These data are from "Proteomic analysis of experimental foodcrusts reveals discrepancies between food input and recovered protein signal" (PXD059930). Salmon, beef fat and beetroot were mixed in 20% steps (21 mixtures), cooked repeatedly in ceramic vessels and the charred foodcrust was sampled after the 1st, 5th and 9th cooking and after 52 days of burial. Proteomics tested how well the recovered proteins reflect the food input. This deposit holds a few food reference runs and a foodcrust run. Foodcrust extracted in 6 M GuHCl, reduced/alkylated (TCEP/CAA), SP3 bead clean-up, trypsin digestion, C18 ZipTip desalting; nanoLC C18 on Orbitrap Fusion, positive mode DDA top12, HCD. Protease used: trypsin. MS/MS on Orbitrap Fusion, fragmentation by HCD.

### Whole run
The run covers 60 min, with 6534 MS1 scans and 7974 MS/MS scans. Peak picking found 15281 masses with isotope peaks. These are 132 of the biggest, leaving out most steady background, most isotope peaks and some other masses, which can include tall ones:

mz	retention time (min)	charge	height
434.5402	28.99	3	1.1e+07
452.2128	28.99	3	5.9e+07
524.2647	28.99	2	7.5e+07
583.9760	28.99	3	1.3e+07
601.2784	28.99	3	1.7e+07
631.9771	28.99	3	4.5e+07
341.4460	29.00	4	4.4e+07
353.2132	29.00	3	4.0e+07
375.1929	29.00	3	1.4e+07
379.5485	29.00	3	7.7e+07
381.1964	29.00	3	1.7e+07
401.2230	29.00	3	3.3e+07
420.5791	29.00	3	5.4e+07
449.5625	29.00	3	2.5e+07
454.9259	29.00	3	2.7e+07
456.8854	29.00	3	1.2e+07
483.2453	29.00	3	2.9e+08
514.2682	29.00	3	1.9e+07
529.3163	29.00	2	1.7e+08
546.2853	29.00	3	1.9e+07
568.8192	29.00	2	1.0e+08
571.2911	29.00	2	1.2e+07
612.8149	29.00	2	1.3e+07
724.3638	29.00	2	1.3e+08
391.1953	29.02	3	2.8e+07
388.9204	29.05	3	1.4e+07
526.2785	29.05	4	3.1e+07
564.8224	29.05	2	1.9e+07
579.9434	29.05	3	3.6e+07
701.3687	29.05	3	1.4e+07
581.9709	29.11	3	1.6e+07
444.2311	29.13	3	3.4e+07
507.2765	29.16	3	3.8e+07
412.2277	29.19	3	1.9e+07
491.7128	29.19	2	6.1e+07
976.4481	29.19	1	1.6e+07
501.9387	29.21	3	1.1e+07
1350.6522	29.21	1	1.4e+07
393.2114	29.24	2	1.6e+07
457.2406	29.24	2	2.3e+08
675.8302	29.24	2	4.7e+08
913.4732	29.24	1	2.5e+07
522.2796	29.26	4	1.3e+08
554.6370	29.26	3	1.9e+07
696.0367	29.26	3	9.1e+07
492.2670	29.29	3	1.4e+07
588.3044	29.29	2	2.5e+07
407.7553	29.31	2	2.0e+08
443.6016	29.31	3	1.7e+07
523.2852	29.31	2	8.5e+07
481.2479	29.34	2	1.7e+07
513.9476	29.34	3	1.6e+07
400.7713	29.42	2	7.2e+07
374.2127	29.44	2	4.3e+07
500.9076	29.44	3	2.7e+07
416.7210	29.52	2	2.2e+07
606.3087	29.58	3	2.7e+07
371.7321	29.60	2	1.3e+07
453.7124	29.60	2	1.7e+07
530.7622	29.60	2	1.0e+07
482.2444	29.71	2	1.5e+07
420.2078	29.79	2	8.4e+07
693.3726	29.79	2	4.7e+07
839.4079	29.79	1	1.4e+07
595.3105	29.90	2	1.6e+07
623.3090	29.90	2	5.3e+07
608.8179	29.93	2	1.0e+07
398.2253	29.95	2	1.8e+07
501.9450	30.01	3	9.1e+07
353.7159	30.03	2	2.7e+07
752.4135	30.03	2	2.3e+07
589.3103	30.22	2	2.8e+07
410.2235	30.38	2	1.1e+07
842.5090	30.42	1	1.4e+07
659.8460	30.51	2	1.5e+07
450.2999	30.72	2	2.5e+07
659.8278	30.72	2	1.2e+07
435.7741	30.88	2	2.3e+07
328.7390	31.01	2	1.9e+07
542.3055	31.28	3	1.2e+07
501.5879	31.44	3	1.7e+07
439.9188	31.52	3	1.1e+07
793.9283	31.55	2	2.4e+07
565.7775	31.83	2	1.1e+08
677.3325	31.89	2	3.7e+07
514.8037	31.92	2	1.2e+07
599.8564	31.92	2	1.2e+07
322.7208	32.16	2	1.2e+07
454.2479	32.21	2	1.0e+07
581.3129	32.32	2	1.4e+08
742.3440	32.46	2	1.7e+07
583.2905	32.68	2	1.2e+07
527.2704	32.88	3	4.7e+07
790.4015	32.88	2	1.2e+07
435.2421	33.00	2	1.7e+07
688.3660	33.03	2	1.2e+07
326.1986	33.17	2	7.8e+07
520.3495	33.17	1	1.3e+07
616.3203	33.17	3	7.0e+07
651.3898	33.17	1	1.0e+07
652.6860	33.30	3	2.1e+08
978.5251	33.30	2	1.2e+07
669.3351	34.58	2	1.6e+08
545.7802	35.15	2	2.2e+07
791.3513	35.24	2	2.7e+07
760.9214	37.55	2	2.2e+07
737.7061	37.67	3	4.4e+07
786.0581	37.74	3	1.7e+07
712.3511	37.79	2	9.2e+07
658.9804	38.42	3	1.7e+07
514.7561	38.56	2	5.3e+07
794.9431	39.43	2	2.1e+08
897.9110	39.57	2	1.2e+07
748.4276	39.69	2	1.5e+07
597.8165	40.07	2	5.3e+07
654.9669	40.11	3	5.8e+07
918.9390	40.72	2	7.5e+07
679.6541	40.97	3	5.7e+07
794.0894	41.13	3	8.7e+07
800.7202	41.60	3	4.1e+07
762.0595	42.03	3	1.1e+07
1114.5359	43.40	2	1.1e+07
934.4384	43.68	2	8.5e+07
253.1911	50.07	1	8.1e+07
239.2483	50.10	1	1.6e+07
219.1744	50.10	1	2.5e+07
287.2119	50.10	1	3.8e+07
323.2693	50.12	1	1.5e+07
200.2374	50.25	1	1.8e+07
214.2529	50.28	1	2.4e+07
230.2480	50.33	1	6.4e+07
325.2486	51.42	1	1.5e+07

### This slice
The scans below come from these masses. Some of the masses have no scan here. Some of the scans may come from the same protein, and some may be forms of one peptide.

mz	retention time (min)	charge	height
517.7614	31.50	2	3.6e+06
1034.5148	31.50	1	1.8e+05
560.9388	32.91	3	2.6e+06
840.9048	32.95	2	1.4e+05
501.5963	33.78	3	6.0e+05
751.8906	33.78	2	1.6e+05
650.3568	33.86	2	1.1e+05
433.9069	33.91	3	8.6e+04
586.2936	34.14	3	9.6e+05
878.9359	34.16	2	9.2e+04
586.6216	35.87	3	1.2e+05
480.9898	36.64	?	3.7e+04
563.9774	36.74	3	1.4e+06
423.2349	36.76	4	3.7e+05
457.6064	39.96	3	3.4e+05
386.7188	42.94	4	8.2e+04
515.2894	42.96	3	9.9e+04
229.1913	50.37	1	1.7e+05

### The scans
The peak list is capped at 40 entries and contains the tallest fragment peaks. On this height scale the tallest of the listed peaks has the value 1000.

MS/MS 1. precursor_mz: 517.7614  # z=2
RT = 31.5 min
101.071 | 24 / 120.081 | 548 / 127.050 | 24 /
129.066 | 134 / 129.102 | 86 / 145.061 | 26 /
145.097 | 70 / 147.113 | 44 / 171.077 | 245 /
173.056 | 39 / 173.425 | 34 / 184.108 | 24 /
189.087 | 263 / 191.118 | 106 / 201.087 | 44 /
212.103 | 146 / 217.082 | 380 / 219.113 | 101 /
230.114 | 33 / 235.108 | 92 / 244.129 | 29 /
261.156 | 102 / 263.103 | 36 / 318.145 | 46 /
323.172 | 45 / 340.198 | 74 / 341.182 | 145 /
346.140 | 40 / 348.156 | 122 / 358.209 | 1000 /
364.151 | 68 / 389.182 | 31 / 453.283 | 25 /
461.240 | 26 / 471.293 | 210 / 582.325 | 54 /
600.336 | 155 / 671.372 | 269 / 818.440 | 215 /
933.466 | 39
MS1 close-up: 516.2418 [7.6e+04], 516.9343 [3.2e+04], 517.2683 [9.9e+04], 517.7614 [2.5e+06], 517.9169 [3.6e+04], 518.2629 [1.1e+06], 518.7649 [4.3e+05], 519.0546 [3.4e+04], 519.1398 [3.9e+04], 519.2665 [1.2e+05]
Explained peaks:
120.081 → F immonium
129.102 → y1-H2O
147.113 → y1
184.108 → int(PN-CO)
189.087 → a2
191.118 → int(FA-CO)
201.087 → int(AE)
212.103 → int(PN)
217.082 → b2
219.113 → int(FA)
235.108 → int(DF-CO)
244.129 → y2-NH3
261.156 → y2
263.103 → int(DF)
340.198 → y3-H2O
341.182 → y3-NH3
346.140 → b3-H2O
348.156 → int(FAE)
358.209 → y3
364.151 → b3
453.283 → y4-H2O
461.240 → int(FAEL)
471.293 → y4
582.325 → y5-H2O
600.336 → y5
671.372 → y6
818.440 → y7
933.466 → y8
Ranking:
#1 TDFAELPNK (0.99)

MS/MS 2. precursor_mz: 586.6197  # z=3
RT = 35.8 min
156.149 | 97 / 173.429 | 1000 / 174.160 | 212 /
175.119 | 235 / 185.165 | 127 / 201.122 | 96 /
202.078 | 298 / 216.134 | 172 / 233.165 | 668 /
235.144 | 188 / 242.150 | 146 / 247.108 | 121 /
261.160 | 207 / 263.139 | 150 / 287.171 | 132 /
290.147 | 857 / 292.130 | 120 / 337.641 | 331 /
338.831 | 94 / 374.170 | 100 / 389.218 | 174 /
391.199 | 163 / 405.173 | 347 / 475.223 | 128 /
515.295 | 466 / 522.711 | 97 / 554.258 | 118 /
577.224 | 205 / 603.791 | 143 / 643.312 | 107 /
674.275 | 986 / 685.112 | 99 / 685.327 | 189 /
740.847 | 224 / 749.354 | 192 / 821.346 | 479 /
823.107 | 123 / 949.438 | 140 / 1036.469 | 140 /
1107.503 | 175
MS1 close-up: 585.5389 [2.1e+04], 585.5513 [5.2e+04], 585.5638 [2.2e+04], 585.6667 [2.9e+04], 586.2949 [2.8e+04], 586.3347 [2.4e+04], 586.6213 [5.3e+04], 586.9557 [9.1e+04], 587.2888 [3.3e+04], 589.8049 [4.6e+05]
Explained peaks:
175.119 → y1
216.134 → int(SK)
233.165 → a2
235.144 → int(YV-CO)
242.150 → int(LQ)
261.160 → b2
263.139 → int(YV)
287.171 → int(ASK)
290.147 → y2
292.130 → int(QY)
337.641 → y6²⁺
389.218 → b3
391.199 → int(QYV)
405.173 → y3
475.223 → y8²⁺
554.258 → y10²⁺
577.224 → y5
603.791 → y11²⁺
674.275 → y6
685.327 → y12²⁺
740.847 → y13-NH3²⁺
749.354 → y13²⁺
821.346 → y7
949.438 → y8
1036.469 → y9
1107.503 → y10
Ranking:
#1 FLQYVASKFPGDN[Deamidated]DR (0.99)

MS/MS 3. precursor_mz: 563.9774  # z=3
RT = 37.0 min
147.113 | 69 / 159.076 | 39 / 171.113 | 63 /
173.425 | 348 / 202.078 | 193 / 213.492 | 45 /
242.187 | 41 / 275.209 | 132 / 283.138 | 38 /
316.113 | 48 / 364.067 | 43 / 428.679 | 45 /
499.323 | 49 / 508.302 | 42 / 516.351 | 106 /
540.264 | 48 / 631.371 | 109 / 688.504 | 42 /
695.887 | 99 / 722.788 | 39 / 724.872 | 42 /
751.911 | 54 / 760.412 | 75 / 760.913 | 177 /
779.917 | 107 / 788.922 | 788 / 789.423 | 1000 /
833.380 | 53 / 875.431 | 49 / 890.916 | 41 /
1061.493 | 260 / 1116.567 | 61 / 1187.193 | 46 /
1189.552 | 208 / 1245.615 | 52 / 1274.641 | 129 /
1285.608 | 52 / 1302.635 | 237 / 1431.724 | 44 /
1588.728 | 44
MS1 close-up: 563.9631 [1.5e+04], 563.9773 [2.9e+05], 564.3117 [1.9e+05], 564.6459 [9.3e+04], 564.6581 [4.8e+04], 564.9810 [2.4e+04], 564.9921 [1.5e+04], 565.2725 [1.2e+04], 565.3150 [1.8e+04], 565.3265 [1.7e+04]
Explained peaks:
147.113 → y1
171.113 → b2
275.209 → y2
316.113 → int(GEE)
499.323 → y4-NH3
508.302 → y8²⁺
516.351 → y4
695.887 → y11²⁺
760.412 → y12²⁺
779.917 → y13-H2O²⁺
788.922 → y13²⁺
789.423 → y13²⁺ M+1
1274.641 → a11
1285.608 → b11-NH3
1302.635 → b11
Ranking:
#1 IGEEFVRDLDQLKK (0.98)

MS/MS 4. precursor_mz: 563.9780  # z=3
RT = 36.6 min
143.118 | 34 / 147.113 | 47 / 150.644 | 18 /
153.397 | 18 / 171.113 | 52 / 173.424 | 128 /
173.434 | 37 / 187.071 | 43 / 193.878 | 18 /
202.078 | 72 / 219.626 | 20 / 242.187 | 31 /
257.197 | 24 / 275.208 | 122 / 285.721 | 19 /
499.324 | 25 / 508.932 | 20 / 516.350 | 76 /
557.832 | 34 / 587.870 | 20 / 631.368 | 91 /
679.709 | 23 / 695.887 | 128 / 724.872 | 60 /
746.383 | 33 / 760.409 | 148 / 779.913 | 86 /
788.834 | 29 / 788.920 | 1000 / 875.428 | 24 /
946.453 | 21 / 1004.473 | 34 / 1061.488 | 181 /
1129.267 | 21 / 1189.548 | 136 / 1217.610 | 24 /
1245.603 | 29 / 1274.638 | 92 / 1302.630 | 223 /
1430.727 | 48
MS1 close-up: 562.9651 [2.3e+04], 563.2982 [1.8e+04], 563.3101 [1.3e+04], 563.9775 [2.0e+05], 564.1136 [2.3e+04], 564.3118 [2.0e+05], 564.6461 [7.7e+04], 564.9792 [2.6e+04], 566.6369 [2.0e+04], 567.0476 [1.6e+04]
The same precursor as scan 3 and at about the same time. Recurring here: scan 3's b2, b11, y1, y2, y4, y11²⁺, y12²⁺ and y13²⁺.
Explained peaks:
143.118 → a2
147.113 → y1
171.113 → b2
187.071 → int(GE)
242.187 → int(LK)
257.197 → y2-H2O
275.208 → y2
499.324 → y4-NH3
516.350 → y4
557.832 → y9²⁺
695.887 → y11²⁺
760.409 → y12²⁺
779.913 → y13-H2O²⁺
788.920 → y13²⁺
1274.638 → a11
1302.630 → b11
Ranking:
#1 IGEEFVRDLDQLKK (0.98)

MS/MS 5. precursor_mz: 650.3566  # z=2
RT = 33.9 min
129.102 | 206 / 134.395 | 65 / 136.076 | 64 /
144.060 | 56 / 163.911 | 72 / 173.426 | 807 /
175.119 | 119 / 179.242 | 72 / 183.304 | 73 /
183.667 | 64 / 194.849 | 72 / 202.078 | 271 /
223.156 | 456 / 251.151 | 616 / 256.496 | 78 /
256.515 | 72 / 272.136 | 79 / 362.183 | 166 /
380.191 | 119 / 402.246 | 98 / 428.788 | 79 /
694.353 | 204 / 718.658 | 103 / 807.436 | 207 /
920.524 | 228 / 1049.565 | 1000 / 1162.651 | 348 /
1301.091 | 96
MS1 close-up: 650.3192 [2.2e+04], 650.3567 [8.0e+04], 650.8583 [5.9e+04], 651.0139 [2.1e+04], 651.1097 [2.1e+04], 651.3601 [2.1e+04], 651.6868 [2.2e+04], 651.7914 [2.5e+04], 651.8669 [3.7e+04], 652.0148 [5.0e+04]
Explained peaks:
136.076 → Y immonium
175.119 → y1
223.156 → a2
251.151 → b2
272.136 → y2-NH3
362.183 → b3-H2O
380.191 → b3
402.246 → y3
694.353 → y5
807.436 → y6
920.524 → y7
1049.565 → y8
1162.651 → y9
Ranking:
#1 HLEIIYEINR (0.99)

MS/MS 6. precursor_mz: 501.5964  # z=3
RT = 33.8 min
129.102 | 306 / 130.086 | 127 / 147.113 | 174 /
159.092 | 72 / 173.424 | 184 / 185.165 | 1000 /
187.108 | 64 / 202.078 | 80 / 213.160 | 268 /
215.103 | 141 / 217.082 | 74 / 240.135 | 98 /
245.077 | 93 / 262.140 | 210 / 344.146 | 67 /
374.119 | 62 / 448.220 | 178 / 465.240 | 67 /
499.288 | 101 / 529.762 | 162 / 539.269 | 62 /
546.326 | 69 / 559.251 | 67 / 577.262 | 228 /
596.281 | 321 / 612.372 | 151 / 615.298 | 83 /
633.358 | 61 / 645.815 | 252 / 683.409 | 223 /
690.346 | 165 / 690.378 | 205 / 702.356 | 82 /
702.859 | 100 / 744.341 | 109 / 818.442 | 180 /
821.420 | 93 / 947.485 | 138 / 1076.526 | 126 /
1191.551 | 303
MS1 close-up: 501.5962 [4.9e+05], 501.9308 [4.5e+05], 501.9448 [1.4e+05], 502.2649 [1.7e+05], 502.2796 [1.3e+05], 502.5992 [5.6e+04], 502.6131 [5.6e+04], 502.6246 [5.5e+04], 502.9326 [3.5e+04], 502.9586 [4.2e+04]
Explained peaks:
129.102 → y1-H2O
130.086 → y1-NH3
147.113 → y1
159.092 → W immonium
185.165 → a2
187.108 → int(VD-CO)
213.160 → b2
215.103 → int(VD)
217.082 → int(DE-CO)
245.077 → int(DE)
262.140 → y2
344.146 → int(VDE)
374.119 → int(DEE)
448.220 → y3
465.240 → y7-H2O²⁺
529.762 → y8-H2O²⁺
559.251 → y4-H2O
577.262 → y4
596.281 → y9²⁺
645.815 → y10²⁺
690.346 → y5
702.356 → y11²⁺
702.859 → y11²⁺ M+1
818.442 → y6
947.485 → y7
1076.526 → y8
1191.551 → y9
Ranking:
#1 VLVDEEKLEWDK (0.99)
Likely also present: KAEIGIAMGSGTAVAK/3 at m/z 501.94, with b5 499.288, y6 546.326, b6 612.372, y7 633.358, b7 683.409, y8 690.378, y9 821.420

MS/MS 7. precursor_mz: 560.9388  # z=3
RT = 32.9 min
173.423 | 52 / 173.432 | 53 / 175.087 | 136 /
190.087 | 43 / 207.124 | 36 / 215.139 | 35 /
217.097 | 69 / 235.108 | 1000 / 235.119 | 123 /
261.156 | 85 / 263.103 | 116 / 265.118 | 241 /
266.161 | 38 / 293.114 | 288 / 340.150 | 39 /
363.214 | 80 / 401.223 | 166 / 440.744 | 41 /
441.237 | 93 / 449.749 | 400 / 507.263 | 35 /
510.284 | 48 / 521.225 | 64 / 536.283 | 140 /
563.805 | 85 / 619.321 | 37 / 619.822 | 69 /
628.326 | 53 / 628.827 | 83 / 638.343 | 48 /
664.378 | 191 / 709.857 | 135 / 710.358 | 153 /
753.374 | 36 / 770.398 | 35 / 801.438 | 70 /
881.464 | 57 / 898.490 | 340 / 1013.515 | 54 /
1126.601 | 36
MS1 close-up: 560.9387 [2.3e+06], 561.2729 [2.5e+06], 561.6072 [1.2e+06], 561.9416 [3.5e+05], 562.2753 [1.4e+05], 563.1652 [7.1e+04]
Explained peaks:
207.124 → int(PH-CO)
235.108 → a2
235.119 → int(PH)
261.156 → y2
263.103 → b2
265.118 → int(YE-CO)
266.161 → int(HK)
293.114 → int(YE)
363.214 → int(PHK)
401.223 → y6²⁺
441.237 → y7-NH3²⁺
449.749 → y7²⁺
507.263 → y8²⁺
510.284 → int(PHKF)
521.225 → int(YELD)
536.283 → y4
563.805 → y9²⁺
619.321 → y10-H2O²⁺
628.326 → y10²⁺
638.343 → int(PHKFQ)
664.378 → y5
709.857 → y11²⁺
710.358 → y11²⁺ M+1
801.438 → y6
881.464 → y7-NH3
898.490 → y7
1013.515 → y8
1126.601 → y9
Ranking:
#1 DFYELDPHKFQNK (0.99)

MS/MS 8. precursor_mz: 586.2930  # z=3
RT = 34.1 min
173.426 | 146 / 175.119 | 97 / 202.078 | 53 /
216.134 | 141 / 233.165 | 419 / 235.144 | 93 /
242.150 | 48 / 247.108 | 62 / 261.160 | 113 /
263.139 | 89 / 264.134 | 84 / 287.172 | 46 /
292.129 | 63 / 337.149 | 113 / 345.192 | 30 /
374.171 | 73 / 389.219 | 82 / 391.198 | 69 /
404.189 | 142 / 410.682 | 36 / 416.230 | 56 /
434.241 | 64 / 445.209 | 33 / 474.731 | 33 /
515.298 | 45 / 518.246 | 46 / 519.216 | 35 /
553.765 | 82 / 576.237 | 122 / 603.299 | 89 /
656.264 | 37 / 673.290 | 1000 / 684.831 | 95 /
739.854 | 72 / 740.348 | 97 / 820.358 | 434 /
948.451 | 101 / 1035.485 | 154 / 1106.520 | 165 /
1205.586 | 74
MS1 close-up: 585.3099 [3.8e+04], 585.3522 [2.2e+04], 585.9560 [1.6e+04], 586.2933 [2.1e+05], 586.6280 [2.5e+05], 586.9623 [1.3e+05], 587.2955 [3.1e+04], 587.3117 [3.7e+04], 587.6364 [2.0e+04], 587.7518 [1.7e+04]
Compared with scan 2, the neutral mass is about 0.98 Da lighter. Recurring here: that scan's b2, b3 and y1. Moved by the same mass, divided by the ion's charge: scan 2's y3 to 404.189, y5 to 576.237, y6 to 673.290, y6²⁺ to 337.149, y7 to 820.358.
Explained peaks:
175.119 → y1
216.134 → int(SK)
233.165 → a2
235.144 → int(YV-CO)
242.150 → int(LQ)
261.160 → b2
263.139 → int(YV)
264.134 → int(QY-CO)
287.172 → int(ASK)
292.129 → int(QY)
337.149 → y6²⁺
389.219 → b3
391.198 → int(QYV)
404.189 → y3
410.682 → y7²⁺
434.241 → int(ASKF)
474.731 → y8²⁺
518.246 → y9²⁺
519.216 → y4
553.765 → y10²⁺
576.237 → y5
603.299 → y11²⁺
656.264 → y6-NH3
673.290 → y6
684.831 → y12²⁺
739.854 → y13-H2O²⁺
740.348 → y13-NH3²⁺
820.358 → y7
948.451 → y8
1035.485 → y9
1106.520 → y10
1205.586 → y11
Ranking:
#1 FLQYVASKFPGDNDR (0.99)

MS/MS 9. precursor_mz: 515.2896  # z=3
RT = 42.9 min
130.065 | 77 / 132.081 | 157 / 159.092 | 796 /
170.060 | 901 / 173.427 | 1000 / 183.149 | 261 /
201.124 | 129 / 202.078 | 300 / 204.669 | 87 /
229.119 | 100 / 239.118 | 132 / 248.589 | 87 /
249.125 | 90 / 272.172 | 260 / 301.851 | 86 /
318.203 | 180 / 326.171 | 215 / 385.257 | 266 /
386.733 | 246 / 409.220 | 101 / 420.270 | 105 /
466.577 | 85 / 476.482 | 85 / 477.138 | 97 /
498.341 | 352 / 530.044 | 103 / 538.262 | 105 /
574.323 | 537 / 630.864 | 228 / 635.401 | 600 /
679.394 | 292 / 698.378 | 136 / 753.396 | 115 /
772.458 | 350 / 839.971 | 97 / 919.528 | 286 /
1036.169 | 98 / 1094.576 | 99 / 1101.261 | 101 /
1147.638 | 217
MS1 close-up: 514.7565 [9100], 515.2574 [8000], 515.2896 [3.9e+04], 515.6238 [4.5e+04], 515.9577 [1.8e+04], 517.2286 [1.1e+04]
Explained peaks:
159.092 → W immonium
201.124 → int(ID-CO)
229.119 → int(ID)
272.172 → y2
318.203 → y5²⁺
326.171 → int(PID)
385.257 → y3
386.733 → y6²⁺
498.341 → y4
574.323 → y9²⁺
630.864 → y10²⁺
635.401 → y5
679.394 → y11²⁺
772.458 → y6
919.528 → y7
1147.638 → y9
Ranking:
#1 WPIDLFHHLLPR (0.99)

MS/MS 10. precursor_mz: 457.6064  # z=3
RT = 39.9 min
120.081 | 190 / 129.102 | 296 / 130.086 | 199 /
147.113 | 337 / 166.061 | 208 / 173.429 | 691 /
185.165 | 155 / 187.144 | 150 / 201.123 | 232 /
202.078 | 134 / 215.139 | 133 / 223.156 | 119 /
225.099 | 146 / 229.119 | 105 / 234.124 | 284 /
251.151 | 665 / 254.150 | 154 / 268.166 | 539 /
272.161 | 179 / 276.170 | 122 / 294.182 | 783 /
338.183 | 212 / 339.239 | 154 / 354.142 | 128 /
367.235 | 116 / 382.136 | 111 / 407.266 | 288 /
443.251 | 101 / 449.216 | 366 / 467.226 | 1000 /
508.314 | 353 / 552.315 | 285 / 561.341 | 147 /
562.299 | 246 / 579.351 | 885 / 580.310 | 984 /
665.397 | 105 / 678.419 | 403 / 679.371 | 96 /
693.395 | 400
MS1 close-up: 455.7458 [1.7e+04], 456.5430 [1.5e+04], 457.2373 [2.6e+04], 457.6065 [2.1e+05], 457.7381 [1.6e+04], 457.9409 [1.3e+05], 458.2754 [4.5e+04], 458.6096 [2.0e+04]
Explained peaks:
120.081 → F immonium
129.102 → y1-H2O
130.086 → y1-NH3
147.113 → y1
187.144 → int(TL-CO)
215.139 → int(TL)
223.156 → a2
225.099 → int(HS)
251.151 → b2
254.150 → int(VAT-H2O)
272.161 → int(VAT)
276.170 → y2-H2O
294.182 → y2
338.183 → b3
354.142 → int(HSE)
407.266 → y3
443.251 → int(SEIL)
449.216 → b4-H2O
467.226 → b4
508.314 → y4
552.315 → a5
561.341 → y5-H2O
562.299 → b5-H2O
579.351 → y5
580.310 → b5
665.397 → a6
678.419 → y6
693.395 → b6
Ranking:
#1 IHSEILVATLFK (0.99)

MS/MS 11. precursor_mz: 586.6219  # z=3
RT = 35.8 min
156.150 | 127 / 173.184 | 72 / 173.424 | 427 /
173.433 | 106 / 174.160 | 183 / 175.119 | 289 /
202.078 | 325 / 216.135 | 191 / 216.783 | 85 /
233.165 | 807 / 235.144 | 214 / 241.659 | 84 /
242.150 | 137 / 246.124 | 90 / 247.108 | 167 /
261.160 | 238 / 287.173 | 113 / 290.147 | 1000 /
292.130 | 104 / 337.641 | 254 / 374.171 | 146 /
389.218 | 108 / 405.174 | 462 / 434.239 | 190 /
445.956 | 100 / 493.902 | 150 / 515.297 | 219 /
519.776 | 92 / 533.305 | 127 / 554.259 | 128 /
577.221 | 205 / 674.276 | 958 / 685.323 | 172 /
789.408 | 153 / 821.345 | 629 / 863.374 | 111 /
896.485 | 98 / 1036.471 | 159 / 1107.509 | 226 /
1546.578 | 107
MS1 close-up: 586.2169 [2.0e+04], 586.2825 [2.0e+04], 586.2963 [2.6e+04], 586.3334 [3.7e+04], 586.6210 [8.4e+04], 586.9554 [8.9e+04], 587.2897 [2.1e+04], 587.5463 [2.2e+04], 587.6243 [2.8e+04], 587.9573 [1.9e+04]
Same precursor as scan 2 and at about the same time. The peaks in common include scan 2's y5, y6, y6²⁺, y7, y9, y10, y10²⁺ and y12²⁺.
Explained peaks:
175.119 → y1
216.135 → int(SK)
233.165 → a2
242.150 → int(LQ)
261.160 → b2
287.173 → int(ASK)
290.147 → y2
292.130 → int(QY)
337.641 → y6²⁺
389.218 → b3
405.174 → y3
434.239 → int(ASKF)
554.259 → y10²⁺
577.221 → y5
674.276 → y6
685.323 → y12²⁺
821.345 → y7
1036.471 → y9
1107.509 → y10
Ranking:
#1 FLQYVASKFPGDN[Deamidated]DR (0.99)

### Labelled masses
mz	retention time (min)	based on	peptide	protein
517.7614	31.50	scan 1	TDFAELPNK	pygma (or a close relative)
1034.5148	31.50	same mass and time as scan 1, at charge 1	TDFAELPNK	pygma (or a close relative)
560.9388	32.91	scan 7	DFYELDPHKFQNK	pygma
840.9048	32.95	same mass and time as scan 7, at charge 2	DFYELDPHKFQNK	pygma
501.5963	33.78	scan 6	VLVDEEKLEWDK	pygma
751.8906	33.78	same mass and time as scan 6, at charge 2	VLVDEEKLEWDK	pygma
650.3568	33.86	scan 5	HLEIIYEINR	pygma
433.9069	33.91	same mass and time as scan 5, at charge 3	HLEIIYEINR	pygma
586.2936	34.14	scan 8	FLQYVASKFPGDNDR	pygma
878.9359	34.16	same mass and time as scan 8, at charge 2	FLQYVASKFPGDNDR	pygma
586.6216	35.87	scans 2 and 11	FLQYVASKFPGDN[Deamidated]DR	pygma
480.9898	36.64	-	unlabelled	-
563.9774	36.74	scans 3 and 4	IGEEFVRDLDQLKK	pygma
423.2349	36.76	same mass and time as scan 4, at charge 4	IGEEFVRDLDQLKK	pygma
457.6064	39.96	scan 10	IHSEILVATLFK	pygma
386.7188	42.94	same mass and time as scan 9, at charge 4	WPIDLFHHLLPR	pygma
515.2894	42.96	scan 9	WPIDLFHHLLPR	pygma
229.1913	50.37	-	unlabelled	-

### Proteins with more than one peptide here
- Scans 1, 2, 3, 4, 5, 6, 7, 8, 9, 10 and 11: 8 peptides of Alpha-1,4 glucan phosphorylase (pygma, B5DG55, Salmo salar). These scans cover residues 325-333, 353-364, 388-409, 411-425, 459-483 and 508-521 of its 844 residues. 1 of the peptides could also come from a close relative.